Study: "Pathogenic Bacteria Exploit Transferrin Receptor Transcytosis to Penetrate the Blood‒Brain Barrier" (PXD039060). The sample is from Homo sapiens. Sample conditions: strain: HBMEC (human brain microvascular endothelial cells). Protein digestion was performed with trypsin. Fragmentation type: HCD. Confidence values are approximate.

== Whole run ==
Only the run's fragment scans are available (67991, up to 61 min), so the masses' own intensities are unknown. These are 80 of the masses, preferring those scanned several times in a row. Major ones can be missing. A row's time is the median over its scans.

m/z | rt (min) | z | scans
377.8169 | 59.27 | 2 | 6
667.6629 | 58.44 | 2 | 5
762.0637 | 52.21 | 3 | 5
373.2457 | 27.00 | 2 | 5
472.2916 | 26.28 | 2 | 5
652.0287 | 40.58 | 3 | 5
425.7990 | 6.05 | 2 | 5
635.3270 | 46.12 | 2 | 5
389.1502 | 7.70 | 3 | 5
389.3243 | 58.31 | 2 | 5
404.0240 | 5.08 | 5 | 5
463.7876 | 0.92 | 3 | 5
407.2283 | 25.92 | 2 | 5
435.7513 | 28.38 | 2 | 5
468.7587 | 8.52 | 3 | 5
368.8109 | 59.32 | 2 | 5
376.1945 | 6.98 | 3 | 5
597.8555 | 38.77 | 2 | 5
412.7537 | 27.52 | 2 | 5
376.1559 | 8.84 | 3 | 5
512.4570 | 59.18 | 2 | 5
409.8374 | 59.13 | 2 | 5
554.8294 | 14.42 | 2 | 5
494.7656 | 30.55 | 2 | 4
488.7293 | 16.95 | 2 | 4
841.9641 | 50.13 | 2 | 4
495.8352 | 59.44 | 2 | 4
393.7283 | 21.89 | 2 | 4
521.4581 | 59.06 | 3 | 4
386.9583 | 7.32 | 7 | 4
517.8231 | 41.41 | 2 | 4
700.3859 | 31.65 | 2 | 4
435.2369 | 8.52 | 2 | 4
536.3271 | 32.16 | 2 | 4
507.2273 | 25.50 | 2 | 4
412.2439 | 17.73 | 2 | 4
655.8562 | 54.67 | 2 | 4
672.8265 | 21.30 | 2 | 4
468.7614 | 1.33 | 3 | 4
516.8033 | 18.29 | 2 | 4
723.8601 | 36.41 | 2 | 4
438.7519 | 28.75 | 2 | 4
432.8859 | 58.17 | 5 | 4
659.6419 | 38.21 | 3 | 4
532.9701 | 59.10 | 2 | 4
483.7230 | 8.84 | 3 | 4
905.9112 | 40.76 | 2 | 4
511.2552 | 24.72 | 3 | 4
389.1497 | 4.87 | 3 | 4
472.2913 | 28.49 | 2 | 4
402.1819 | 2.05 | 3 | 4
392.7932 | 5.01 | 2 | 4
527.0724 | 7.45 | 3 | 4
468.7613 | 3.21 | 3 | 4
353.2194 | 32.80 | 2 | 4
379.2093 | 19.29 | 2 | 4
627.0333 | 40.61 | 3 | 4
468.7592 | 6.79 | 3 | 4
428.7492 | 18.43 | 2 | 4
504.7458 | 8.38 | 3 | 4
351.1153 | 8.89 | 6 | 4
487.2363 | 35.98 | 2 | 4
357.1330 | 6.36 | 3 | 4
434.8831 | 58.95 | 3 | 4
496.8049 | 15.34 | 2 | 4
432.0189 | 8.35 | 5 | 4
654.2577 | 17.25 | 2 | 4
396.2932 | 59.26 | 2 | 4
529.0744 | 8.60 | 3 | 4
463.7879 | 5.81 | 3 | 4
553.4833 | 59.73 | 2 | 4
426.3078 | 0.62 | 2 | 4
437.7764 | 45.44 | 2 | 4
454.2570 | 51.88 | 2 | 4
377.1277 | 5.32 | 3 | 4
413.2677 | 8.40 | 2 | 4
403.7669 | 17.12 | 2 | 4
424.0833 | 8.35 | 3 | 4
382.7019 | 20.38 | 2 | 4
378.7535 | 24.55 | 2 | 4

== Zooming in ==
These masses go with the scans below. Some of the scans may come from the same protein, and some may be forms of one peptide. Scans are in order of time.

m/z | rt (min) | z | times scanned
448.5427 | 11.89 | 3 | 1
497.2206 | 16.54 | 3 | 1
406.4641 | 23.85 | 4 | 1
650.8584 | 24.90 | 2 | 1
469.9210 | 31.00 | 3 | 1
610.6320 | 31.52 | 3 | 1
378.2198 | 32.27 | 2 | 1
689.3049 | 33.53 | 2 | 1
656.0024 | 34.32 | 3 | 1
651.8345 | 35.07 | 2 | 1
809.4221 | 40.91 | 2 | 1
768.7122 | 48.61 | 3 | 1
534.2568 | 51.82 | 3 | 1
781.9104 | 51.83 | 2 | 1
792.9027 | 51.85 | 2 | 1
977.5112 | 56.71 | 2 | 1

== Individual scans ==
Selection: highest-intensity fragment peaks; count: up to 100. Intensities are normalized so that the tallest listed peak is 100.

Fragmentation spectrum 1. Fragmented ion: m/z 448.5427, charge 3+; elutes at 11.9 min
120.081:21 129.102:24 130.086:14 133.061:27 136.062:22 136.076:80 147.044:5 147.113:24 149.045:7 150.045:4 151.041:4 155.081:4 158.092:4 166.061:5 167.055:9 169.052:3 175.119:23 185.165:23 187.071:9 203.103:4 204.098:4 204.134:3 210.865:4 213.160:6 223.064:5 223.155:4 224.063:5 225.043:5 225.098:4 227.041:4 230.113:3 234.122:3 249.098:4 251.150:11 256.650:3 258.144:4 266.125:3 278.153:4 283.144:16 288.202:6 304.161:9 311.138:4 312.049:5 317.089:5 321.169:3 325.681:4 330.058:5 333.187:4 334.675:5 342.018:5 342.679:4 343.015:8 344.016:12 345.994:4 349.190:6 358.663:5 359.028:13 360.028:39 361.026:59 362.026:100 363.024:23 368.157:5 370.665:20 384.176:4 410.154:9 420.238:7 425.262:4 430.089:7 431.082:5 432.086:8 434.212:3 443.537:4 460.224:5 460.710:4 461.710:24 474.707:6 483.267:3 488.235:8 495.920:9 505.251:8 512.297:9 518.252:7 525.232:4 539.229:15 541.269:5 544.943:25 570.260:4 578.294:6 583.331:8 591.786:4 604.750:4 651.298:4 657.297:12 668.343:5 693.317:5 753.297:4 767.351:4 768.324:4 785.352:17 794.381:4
Fragment ions: {"y1-H2O": 129.102, "y1-NH3": 130.086, "immonium Y": 136.076, "y1": 147.113, "y2": 278.153, "y3": 349.190, "y4-NH3": 460.224, "b4": 488.235, "y5": 578.294, "b5": 651.298, "y6": 693.317}
Leading candidate: KTEEYDTQAMK
Estimated confidence: almost certain, 98%

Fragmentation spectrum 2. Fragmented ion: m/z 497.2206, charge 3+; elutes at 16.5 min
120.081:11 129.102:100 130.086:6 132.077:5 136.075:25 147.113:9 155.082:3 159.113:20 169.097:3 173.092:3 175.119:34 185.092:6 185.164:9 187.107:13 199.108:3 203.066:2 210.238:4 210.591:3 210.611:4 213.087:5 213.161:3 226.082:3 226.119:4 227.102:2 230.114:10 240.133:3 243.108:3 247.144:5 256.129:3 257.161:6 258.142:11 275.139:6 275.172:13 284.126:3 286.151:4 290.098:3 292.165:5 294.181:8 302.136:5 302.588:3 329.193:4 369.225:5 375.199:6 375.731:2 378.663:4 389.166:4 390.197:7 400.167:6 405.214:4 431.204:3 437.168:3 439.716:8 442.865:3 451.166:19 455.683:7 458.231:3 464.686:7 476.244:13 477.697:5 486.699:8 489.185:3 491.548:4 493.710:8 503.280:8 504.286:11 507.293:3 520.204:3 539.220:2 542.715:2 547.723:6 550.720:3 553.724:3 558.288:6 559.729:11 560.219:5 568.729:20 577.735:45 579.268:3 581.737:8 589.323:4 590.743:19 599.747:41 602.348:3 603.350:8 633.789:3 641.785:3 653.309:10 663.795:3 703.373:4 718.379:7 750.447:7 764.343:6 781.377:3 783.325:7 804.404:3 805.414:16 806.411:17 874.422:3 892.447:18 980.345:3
Fragment ions: {"immonium Y": 136.075, "y1": 175.119, "y4-NH3^2+": 230.114, "b2-NH3": 275.139, "internal TAE-H2O": 284.126, "y2-H2O": 286.151, "b2": 292.165, "internal TAE": 302.136, "y3": 375.199, "y10^3+": 400.167, "y11^3+": 442.865, "b7^2+": 451.166, "y4-H2O": 458.231, "y4": 476.244, "y8-H2O^2+": 477.697, "y8^2+": 486.699, "precursor-NH3^3+": 491.548, "y10-H2O^2+": 590.743, "y10^2+": 599.747, "y11^2+": 663.795}
Leading candidate: YKPESEELTAER, carrying a calcium ion in place of two protons (+37.947 Da) at an undetermined site
Estimated confidence: highly likely, 90%

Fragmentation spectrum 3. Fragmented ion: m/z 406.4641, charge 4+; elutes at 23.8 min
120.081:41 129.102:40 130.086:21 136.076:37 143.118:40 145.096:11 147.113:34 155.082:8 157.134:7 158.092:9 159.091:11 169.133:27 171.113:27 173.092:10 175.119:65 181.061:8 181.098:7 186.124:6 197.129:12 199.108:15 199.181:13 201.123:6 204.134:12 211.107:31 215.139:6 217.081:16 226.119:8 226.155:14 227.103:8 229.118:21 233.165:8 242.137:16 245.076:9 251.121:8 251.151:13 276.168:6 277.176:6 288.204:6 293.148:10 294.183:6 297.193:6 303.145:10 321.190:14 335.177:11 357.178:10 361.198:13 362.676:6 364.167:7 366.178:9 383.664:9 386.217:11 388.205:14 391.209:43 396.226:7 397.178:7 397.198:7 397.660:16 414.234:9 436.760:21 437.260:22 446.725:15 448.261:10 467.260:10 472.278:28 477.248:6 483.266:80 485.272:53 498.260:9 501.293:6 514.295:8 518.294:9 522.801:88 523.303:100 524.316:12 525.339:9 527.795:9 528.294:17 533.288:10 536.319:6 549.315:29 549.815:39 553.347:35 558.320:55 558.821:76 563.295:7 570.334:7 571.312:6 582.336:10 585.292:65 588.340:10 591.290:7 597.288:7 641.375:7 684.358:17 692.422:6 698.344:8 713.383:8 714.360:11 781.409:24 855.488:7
Fragment ions: {"y1-NH3": 158.092, "immonium W": 159.091, "y1": 175.119, "b4-NH3^2+": 199.108, "b2": 226.155, "y4^2+": 293.148, "internal PTSA": 357.178, "y2": 361.198, "y6^2+": 391.209, "b4-H2O": 396.226, "b4": 414.234, "y7-H2O^2+": 446.725, "b5-H2O": 467.260, "b5": 485.272, "y3": 498.260, "b11^2+": 563.295, "y4": 585.292, "y5": 684.358, "b7": 713.383, "y6": 781.409}
Leading candidate: KPTSALDEPVSHWR
Estimated confidence: almost certain, 99%

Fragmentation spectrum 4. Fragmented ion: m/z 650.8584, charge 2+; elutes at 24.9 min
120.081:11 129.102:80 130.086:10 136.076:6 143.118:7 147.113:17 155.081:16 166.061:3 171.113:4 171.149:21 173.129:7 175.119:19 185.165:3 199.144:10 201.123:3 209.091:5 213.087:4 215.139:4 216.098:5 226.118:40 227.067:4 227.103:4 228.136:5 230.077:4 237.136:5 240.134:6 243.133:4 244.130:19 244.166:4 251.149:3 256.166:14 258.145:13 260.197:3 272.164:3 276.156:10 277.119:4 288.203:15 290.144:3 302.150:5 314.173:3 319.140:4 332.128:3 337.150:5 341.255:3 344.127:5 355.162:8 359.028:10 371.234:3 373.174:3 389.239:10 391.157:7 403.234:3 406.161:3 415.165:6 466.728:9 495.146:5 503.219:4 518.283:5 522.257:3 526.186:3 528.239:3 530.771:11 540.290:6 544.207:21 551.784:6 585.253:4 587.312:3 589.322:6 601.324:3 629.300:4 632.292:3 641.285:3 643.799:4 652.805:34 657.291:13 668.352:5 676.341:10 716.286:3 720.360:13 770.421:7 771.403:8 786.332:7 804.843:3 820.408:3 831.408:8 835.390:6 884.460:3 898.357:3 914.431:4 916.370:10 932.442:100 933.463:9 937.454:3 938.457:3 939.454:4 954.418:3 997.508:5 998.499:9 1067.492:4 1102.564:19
Fragment ions: {"immonium Y": 136.076, "a2": 171.149, "y1": 175.119, "b2": 199.144, "b3": 256.166, "y2": 290.144, "y3": 403.234, "y7^2+": 466.728, "y4": 540.290, "y9^2+": 551.784, "y10^2+": 601.324, "y5": 668.352, "y6": 831.408, "y7-H2O": 914.431, "y7": 932.442, "y9": 1102.564}
Leading candidate: VVGITYQHIDR
Estimated confidence: almost certain, 99%

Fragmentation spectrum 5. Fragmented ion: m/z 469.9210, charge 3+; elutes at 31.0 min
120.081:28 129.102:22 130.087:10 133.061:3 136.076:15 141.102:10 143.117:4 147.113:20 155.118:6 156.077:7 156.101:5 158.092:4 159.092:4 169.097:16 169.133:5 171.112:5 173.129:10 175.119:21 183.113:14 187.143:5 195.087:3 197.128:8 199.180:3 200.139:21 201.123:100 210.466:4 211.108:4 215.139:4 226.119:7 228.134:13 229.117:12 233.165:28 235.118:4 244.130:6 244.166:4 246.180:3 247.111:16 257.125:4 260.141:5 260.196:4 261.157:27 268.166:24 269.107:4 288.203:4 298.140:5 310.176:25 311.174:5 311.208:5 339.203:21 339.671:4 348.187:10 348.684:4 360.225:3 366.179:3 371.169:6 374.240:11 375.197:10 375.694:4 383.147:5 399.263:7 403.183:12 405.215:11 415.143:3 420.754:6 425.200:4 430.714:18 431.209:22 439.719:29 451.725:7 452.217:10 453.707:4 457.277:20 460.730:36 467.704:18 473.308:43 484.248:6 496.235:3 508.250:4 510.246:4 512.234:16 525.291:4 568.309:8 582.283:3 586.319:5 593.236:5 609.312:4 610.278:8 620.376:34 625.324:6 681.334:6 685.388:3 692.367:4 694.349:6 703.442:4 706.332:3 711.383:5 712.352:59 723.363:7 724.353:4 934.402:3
Fragment ions: {"y1-H2O": 129.102, "y1-NH3": 130.087, "y1": 147.113, "a2": 200.139, "b2-NH3": 211.108, "b2": 228.134, "y2-NH3": 244.130, "y2": 261.157, "y3": 360.225, "y4": 457.277, "b4": 496.235, "y9^2+": 525.291, "y5-H2O": 568.309, "a5": 582.283, "y5": 586.319, "b5": 610.278, "y6": 685.388, "b6-NH3": 706.332, "b6": 723.363}
Leading candidate: LNMHNLVEPVNK
Estimated confidence: highly likely, 90%

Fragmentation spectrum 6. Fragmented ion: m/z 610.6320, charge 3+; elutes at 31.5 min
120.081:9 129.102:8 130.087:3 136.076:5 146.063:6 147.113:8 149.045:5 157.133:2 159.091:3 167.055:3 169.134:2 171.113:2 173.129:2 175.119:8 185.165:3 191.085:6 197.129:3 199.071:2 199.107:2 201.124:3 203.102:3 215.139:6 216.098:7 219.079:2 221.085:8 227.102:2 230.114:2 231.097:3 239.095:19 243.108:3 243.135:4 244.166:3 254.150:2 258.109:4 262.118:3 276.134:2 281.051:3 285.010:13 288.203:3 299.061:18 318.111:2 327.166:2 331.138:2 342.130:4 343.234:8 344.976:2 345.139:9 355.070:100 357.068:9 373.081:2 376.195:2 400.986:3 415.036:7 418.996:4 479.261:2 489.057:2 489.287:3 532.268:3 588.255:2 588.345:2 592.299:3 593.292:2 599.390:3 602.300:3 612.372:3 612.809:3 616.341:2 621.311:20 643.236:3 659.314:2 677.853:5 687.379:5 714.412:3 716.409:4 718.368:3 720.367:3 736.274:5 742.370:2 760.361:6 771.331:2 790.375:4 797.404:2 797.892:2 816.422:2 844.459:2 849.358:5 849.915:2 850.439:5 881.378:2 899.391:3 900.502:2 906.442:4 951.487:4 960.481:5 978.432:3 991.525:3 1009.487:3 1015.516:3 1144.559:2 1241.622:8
Fragment ions: {"y1-H2O": 129.102, "y1-NH3": 130.087, "y1": 147.113, "immonium W": 159.091, "a2": 191.085, "b2": 219.079, "y3": 343.234, "y5": 599.390, "y10^2+": 621.311, "y11^2+": 677.853, "y6": 714.412, "y12^2+": 742.370, "y13-H2O^2+": 797.404, "y13-NH3^2+": 797.892, "y14^2+": 849.915, "y7": 900.502, "y8": 1015.516, "y9": 1144.559, "y10": 1241.622}
Leading candidate: MSQELPEDWDKQPVK
Estimated confidence: almost certain, 99%

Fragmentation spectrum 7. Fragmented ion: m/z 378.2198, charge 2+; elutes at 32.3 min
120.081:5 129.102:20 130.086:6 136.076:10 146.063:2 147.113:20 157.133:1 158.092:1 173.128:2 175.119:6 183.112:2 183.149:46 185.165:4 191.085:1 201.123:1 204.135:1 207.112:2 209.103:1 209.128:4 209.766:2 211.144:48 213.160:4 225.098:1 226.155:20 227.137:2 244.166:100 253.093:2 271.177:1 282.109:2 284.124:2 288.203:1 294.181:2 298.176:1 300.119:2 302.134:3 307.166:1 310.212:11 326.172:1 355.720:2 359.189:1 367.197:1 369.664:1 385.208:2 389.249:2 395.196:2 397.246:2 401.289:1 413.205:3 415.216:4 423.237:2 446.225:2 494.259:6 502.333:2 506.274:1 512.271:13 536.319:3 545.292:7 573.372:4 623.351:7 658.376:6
Fragment ions: {"y1-H2O": 129.102, "y1-NH3": 130.086, "y1": 147.113, "a2": 183.149, "internal LV-CO": 185.165, "b2": 211.144, "internal LV": 213.160, "y2-H2O": 226.155, "y2-NH3": 227.137, "y2": 244.166, "internal SDP-H2O": 282.109, "internal VSD-H2O": 284.124, "internal SDP": 300.119, "internal VSD": 302.134, "b3": 310.212, "y3": 359.189, "b4": 397.246, "internal LVSD": 415.216, "y4": 446.225, "b5-H2O": 494.259, "b5": 512.271, "y5": 545.292, "y6": 658.376}
Leading candidate: PLVSDPK
Estimated confidence: almost certain, 99%

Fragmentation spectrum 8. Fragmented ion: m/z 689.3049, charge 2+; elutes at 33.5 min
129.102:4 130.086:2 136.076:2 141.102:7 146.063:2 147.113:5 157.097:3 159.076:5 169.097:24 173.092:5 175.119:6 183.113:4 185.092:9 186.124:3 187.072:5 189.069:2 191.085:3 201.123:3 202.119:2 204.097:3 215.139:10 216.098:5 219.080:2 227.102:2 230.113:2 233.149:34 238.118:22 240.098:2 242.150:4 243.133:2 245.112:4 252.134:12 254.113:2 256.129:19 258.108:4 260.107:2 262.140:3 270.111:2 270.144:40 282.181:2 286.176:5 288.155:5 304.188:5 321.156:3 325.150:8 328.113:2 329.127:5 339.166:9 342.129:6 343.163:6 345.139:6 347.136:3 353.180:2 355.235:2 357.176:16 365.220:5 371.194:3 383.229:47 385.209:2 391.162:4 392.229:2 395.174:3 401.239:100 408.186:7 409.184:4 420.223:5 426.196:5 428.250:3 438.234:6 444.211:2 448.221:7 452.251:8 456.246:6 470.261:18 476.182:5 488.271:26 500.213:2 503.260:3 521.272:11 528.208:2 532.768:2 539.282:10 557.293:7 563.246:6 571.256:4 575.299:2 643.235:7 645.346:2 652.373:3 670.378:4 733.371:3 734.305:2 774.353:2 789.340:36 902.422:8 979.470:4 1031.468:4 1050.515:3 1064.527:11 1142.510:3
Compared with scan 6, the neutral mass is about 452.28 Da lighter. The peaks in common include that scan's b2 and y1. Shifted by that mass, divided by the ion's charge: scan 6's y6 to 262.140 (y2 here), y7 to 448.221 (y3 here), y8 to 563.246 (y4 here), y10 to 789.340 (y6 here), y10^2+ to 395.174 (y6^2+ here).
Fragment ions: {"y1-H2O": 129.102, "y1-NH3": 130.086, "y1": 147.113, "a2": 191.085, "b2": 219.080, "y2-NH3": 245.112, "y2": 262.140, "b3-H2O": 329.127, "b3": 347.136, "y6^2+": 395.174, "y3": 448.221, "b4": 476.182, "y4": 563.246, "b5-H2O": 571.256, "y6": 789.340, "y7": 902.422, "y8": 1031.468}
Leading candidate: MSQELPEDWDK
Estimated confidence: highly likely, 90%

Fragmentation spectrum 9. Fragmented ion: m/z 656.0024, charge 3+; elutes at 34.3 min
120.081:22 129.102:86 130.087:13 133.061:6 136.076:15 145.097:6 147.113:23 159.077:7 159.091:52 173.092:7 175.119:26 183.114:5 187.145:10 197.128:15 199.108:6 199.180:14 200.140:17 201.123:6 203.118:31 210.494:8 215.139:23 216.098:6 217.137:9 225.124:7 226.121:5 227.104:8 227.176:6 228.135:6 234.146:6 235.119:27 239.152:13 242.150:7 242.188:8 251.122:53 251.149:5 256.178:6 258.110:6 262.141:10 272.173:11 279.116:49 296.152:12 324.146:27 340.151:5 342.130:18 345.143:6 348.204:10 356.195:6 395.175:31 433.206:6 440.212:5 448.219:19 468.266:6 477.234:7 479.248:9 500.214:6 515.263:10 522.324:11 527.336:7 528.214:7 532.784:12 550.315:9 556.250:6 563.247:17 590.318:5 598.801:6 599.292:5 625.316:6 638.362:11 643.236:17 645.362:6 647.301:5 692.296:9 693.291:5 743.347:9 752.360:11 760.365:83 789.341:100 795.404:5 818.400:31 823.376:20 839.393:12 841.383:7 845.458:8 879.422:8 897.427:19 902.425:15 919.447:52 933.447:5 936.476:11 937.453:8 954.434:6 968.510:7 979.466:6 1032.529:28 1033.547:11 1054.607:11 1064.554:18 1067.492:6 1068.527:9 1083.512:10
Against scan 8, the neutral mass is about 588.39 Da heavier. Shared peaks include scan 8's y1, y2, y3, y4, y6, y6^2+ and y7. Moved by the same mass: that scan's b4 to 1064.554 (b9 here).
Fragment ions: {"y1-H2O": 129.102, "y1-NH3": 130.087, "y1": 147.113, "immonium W": 159.091, "y3-NH3^2+": 216.098, "b2": 242.188, "y2": 262.141, "internal PED": 342.130, "internal SQE": 345.143, "internal PHL": 348.204, "y6^2+": 395.175, "y3": 448.219, "b8^2+": 468.266, "internal PHLM": 479.248, "b9^2+": 532.784, "y4": 563.247, "internal PEDWD": 643.236, "y5": 692.296, "y6": 789.341, "y7": 902.425, "b9": 1064.554}
Leading candidate: IKPHLMSQELPEDWDK
Estimated confidence: highly likely, 90%

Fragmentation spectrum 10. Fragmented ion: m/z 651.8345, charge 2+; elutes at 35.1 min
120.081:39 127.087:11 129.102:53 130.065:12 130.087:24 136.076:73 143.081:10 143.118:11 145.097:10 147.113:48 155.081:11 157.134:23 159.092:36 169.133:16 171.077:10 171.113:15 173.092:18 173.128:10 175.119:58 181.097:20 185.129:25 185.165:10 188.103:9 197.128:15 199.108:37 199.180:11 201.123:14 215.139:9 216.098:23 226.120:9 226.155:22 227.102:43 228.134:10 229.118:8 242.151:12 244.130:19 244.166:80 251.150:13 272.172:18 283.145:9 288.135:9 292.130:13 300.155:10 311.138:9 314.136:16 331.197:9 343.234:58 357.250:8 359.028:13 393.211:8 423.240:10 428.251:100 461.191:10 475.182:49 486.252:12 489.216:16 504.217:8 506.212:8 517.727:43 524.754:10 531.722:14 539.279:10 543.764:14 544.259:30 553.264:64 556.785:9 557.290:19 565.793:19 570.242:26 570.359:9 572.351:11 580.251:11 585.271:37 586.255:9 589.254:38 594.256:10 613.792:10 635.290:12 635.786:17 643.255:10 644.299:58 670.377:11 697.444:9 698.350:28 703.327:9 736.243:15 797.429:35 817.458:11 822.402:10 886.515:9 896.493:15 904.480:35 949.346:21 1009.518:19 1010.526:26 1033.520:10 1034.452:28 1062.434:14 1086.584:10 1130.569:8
Fragment ions: {"immonium F": 120.081, "y1-H2O": 129.102, "y1-NH3": 130.087, "a2": 145.097, "y1": 147.113, "b2-H2O": 155.081, "b2": 173.092, "a3": 242.151, "y3": 331.197, "y4": 428.251, "y5-H2O": 539.279, "y10-H2O^2+": 556.785, "y5": 557.290, "y10^2+": 565.793, "y6": 670.377, "y7": 817.458, "y8": 904.480, "y9": 1033.520, "y10": 1130.569}
Leading candidate: ATPESFIEPPSK
Estimated confidence: highly likely, 95%

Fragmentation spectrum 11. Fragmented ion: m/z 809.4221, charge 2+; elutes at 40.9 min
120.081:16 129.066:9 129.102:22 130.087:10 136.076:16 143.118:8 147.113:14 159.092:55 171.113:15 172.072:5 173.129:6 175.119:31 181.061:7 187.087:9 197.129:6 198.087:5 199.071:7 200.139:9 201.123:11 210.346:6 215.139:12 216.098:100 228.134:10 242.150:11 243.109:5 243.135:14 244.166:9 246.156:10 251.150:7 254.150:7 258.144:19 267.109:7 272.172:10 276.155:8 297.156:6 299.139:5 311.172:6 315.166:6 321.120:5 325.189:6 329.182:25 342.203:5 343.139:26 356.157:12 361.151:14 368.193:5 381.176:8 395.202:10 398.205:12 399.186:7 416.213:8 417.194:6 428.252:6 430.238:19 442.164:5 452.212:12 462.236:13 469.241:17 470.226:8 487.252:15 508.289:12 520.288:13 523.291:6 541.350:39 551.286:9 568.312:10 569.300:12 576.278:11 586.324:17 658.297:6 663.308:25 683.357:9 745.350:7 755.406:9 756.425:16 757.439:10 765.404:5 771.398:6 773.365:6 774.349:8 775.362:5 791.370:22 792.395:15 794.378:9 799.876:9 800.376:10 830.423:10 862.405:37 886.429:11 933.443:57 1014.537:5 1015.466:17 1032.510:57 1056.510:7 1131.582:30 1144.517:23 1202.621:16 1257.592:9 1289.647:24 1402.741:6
Fragment ions: {"y1-H2O": 129.102, "y1-NH3": 130.087, "internal AV-CO": 143.118, "y1": 147.113, "immonium W": 159.092, "internal AV": 171.113, "internal LS-CO": 173.129, "b2-H2O": 198.087, "b2-NH3": 199.071, "internal NL-CO": 200.139, "internal LS": 201.123, "b2": 216.098, "internal NL": 228.134, "internal VAA": 242.150, "y2-H2O": 258.144, "y2": 276.155, "internal NLS-H2O": 297.156, "b3-H2O": 311.172, "internal NLS": 315.166, "b3": 329.182, "b4-H2O": 398.205, "b4-NH3": 399.186, "b4": 416.213, "y3": 462.236, "b5-H2O": 469.241, "b5-NH3": 470.226, "b5": 487.252, "b6-H2O": 568.312, "y4": 576.278, "b6": 586.324, "y5": 663.308, "b8": 756.425, "y6-H2O": 773.365, "y6-NH3": 774.349, "y6": 791.370, "y7": 862.405, "y8": 933.443, "y9": 1032.510, "y10": 1131.582, "y11": 1202.621, "y12": 1289.647, "y13": 1402.741}
Leading candidate: TNLSAVVAAQSNWEK
Estimated confidence: almost certain, 99%

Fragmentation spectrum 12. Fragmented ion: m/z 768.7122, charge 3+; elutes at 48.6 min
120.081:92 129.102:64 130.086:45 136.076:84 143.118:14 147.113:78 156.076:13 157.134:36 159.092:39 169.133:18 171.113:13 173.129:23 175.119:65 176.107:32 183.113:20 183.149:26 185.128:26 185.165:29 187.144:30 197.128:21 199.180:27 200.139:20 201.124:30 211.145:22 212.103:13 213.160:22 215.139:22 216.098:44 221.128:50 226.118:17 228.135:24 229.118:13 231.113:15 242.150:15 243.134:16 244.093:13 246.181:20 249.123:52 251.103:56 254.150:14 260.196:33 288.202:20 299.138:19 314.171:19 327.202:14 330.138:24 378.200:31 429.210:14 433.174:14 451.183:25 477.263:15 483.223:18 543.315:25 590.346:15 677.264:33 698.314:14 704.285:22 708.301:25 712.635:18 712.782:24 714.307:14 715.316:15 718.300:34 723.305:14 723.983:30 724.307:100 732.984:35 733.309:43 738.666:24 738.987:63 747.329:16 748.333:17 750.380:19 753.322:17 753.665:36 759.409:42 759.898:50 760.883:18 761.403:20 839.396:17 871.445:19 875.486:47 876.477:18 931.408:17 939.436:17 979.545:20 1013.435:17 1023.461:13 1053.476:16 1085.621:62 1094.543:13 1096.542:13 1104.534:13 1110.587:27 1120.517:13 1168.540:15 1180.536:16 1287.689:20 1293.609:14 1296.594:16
Fragment ions: {"immonium F": 120.081, "y1-H2O": 129.102, "y1-NH3": 130.086, "y1": 147.113, "a2": 157.134, "b2": 185.128, "y2": 260.196, "b3": 314.171, "y8": 871.445, "y16^2+": 939.436, "b10": 1168.540, "b11": 1296.594}
Leading candidate: AIELLQEFSDQHPENAAEIK, carrying a sodium ion in place of a proton (+21.982 Da) at an undetermined site
Estimated confidence: about even, 40%

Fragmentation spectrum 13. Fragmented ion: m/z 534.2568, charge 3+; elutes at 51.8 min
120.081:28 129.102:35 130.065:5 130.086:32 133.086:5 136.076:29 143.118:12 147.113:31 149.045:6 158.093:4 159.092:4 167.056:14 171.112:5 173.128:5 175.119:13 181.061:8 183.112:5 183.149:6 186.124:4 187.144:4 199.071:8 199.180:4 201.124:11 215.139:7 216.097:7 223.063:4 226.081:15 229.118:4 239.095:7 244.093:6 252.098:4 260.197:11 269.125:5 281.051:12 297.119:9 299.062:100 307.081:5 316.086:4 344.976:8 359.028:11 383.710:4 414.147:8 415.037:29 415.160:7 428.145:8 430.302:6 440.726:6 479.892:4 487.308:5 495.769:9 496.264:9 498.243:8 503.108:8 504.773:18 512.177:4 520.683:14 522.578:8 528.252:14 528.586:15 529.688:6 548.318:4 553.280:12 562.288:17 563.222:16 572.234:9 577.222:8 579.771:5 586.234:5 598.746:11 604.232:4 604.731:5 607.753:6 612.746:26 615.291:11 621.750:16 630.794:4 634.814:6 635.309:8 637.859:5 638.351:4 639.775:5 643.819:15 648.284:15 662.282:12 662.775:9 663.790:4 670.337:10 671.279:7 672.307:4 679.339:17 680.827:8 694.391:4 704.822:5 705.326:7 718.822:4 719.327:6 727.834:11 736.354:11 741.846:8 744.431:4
Fragment ions: {"y1-H2O": 129.102, "y1-NH3": 130.086, "immonium Y": 136.076, "y1": 147.113, "a2": 216.097, "b2-H2O": 226.081, "b2": 244.093, "y2": 260.197, "b3-H2O": 297.119, "y4": 430.302, "y9-H2O^2+": 495.769, "y9-NH3^2+": 496.264, "y9^2+": 504.773, "precursor-H2O^3+": 528.252, "precursor-H2O^3+ M+1": 528.586, "y10-H2O^2+": 553.280, "y10^2+": 562.288, "y11-H2O^2+": 634.814, "y11-NH3^2+": 635.309, "y11^2+": 643.819, "y12-H2O^2+": 670.337, "y12^2+": 679.339, "y13^2+": 736.354}
Leading candidate: ENAYDLEANLAVLK, carrying a calcium ion in place of two protons (+37.947 Da) at an undetermined site
Estimated confidence: highly likely, 90%

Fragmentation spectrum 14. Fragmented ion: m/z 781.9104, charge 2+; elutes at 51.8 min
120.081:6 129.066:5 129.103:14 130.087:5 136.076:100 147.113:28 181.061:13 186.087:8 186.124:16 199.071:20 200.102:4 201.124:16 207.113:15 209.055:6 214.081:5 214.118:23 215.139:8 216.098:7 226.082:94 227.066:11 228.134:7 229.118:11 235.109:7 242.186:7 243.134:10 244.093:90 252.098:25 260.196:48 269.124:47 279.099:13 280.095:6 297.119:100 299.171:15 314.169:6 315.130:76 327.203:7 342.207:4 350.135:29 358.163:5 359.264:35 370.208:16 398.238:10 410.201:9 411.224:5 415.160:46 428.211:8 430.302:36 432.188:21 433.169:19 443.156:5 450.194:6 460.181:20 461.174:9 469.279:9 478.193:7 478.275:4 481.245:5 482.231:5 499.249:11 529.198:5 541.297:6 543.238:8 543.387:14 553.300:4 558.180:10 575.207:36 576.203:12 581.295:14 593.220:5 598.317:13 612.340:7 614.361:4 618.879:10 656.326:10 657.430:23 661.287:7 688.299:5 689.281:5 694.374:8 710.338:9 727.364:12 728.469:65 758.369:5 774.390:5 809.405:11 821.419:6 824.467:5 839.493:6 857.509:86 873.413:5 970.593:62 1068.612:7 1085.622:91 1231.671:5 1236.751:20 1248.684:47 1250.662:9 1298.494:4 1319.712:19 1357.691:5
Compared with scan 13, this peptide measures about 37.94 Da lighter. The peaks in common include scan 13's b2, y1, y2 and y4.
Fragment ions: {"y1-H2O": 129.103, "y1-NH3": 130.087, "immonium Y": 136.076, "y1": 147.113, "internal NA": 186.087, "internal DL-CO": 201.124, "internal AY-CO": 207.113, "internal LE-CO": 215.139, "a2": 216.098, "b2-H2O": 226.082, "b2-NH3": 227.066, "internal NL": 228.134, "internal DL": 229.118, "internal AY": 235.109, "y2-H2O": 242.186, "internal LE": 243.134, "b2": 244.093, "y2": 260.196, "internal YD": 279.099, "b3-H2O": 297.119, "internal ANL": 299.171, "internal LEA": 314.169, "b3": 315.130, "internal AYD": 350.135, "internal DLE": 358.163, "y3": 359.264, "internal ANLA": 370.208, "internal NLAV": 398.238, "internal LEAN": 428.211, "y4": 430.302, "a4": 450.194, "b4-H2O": 460.181, "b4": 478.193, "y5": 543.387, "b5-H2O": 575.207, "b5": 593.220, "y6": 657.430, "b6-H2O": 688.299, "b6-NH3": 689.281, "y7": 728.469, "y8-H2O": 839.493, "y8": 857.509, "y9": 970.593, "y10": 1085.622, "y11": 1248.684, "y12": 1319.712}
Leading candidate: ENAYDLEANLAVLK
Estimated confidence: almost certain, 99%

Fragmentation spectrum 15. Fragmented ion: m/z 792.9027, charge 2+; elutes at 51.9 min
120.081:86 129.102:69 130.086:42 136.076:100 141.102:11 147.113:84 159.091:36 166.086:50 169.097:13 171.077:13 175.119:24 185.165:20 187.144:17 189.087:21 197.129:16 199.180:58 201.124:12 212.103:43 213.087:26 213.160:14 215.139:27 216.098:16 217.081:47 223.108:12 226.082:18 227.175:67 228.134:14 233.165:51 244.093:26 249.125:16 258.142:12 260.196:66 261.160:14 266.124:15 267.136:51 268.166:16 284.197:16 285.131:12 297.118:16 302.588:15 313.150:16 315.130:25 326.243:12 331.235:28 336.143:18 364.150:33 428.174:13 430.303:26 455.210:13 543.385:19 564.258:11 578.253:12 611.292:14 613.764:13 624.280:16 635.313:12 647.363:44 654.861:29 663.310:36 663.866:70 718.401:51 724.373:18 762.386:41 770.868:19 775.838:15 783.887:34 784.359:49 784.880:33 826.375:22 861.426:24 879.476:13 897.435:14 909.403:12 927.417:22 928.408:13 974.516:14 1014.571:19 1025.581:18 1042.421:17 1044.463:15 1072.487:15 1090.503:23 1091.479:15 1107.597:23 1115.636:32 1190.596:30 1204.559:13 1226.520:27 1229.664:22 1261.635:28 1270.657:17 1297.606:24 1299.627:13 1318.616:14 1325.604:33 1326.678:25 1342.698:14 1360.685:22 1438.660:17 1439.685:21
Against scan 14, this peptide measures about 21.98 Da heavier. Recurring here: that scan's b2, b3, y1, y2, y4 and y5. Moved by the same mass: that scan's y8 to 879.476, y10 to 1107.597, y11 to 1270.657.
Fragment ions: {"y1-H2O": 129.102, "y1-NH3": 130.086, "immonium Y": 136.076, "y1": 147.113, "a2": 216.098, "b2-H2O": 226.082, "b2": 244.093, "y2": 260.196, "internal LAV": 284.197, "b3-H2O": 297.118, "b3": 315.130, "y4": 430.303, "y5": 543.385, "precursor-H2O^2+": 783.887, "y8": 879.476, "b9": 1042.421, "y10": 1107.597, "b11": 1226.520, "y11": 1270.657, "a12": 1297.606, "b12": 1325.604, "b13": 1438.660}
Leading candidate: ENAYDLEANLAVLK with a sodium ion in place of a proton (+21.982 Da) (unlocalised)
Estimated confidence: highly likely, 90%

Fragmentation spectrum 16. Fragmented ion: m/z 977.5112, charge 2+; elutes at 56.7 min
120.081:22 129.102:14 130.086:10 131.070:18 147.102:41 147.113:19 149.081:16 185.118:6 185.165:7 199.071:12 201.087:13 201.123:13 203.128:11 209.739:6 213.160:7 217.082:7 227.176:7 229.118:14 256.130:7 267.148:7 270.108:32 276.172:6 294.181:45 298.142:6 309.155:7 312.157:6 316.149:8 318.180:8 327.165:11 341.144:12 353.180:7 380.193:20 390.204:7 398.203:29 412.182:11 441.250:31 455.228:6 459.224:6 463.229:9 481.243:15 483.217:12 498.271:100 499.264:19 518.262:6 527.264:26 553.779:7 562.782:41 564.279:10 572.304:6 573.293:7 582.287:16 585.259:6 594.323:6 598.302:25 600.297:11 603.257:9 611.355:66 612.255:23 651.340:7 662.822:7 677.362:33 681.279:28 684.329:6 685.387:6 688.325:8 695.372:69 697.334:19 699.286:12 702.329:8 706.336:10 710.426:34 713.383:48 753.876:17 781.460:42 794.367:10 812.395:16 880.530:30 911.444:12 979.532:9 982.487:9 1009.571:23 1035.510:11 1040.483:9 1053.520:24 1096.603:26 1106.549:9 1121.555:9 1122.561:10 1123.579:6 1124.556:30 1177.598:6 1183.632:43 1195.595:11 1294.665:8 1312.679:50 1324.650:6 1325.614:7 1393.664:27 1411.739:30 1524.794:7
Fragment ions: {"immonium F": 120.081, "y1-H2O": 129.102, "y1-NH3": 130.086, "y1": 147.113, "y2-H2O": 276.172, "y2": 294.181, "internal VES-H2O": 298.142, "internal VES": 316.149, "internal IGF": 318.180, "b5-H2O": 412.182, "y3": 441.250, "y4-NH3": 481.243, "y4": 498.271, "y5-NH3": 594.323, "y5": 611.355, "y6": 710.426, "y7": 781.460, "y8": 880.530, "y9": 1009.571, "y10": 1096.603, "y11": 1183.632, "y12-H2O": 1294.665, "y12": 1312.679, "y13": 1411.739}
Leading candidate: AAAESLVESSEVAVIGFFK
Estimated confidence: almost certain, 99%

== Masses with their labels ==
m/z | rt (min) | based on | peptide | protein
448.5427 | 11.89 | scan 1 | KTEEYDTQAMK | CLPTM1L
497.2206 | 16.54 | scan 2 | YKPESEELTAER, carrying a calcium ion in place of two protons (+37.947 Da) at an undetermined site | P4HB
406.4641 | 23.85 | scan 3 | KPTSALDEPVSHWR | CLPTM1L
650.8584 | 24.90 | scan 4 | VVGITYQHIDR | EIF3K
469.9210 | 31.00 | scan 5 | LNMHNLVEPVNK | DCP1A
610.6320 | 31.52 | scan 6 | MSQELPEDWDKQPVK | P4HB
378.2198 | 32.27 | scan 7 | PLVSDPK | PRDX1
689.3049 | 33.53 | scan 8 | MSQELPEDWDK | P4HB
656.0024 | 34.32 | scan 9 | IKPHLMSQELPEDWDK | P4HB
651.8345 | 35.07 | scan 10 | ATPESFIEPPSK | DCP1A
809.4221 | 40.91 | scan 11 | TNLSAVVAAQSNWEK | SRP72
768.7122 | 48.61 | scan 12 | AIELLQEFSDQHPENAAEIK + a sodium ion in place of a proton (+21.982 Da) (site open) (only a guess) | SRP72, if the peptide is right
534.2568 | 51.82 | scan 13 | ENAYDLEANLAVLK with a calcium ion in place of two protons (+37.947 Da) (unlocalised) | EIF3K
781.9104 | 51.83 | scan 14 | ENAYDLEANLAVLK | EIF3K
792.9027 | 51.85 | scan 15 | ENAYDLEANLAVLK and a sodium ion in place of a proton (+21.982 Da), position not fixed by the fragments | EIF3K
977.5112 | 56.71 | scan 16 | AAAESLVESSEVAVIGFFK | P4HB

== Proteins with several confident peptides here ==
- Scans 1 and 3: 2 peptides of Lipid scramblase CLPTM1L (CLPTM1L, Q96KA5). These scans cover residues 158-171 and 392-402 of its 538 residues.
- Scans 2, 6, 8, 9 and 16: 5 peptides of Protein disulfide-isomerase (P4HB, P07237). These scans cover residues 144-162, 327-338 and 351-370 of its 508 residues.
- Scans 4, 13, 14 and 15: 2 peptides of Eukaryotic translation initiation factor 3 subunit K (EIF3K, Q9UBQ5). These scans cover residues 39-52 and 145-155 of its 218 residues.
- Scans 5 and 10: 2 peptides of mRNA-decapping enzyme 1A (DCP1A, Q9NPI6). These scans cover residues 73-84 and 429-440 of its 582 residues.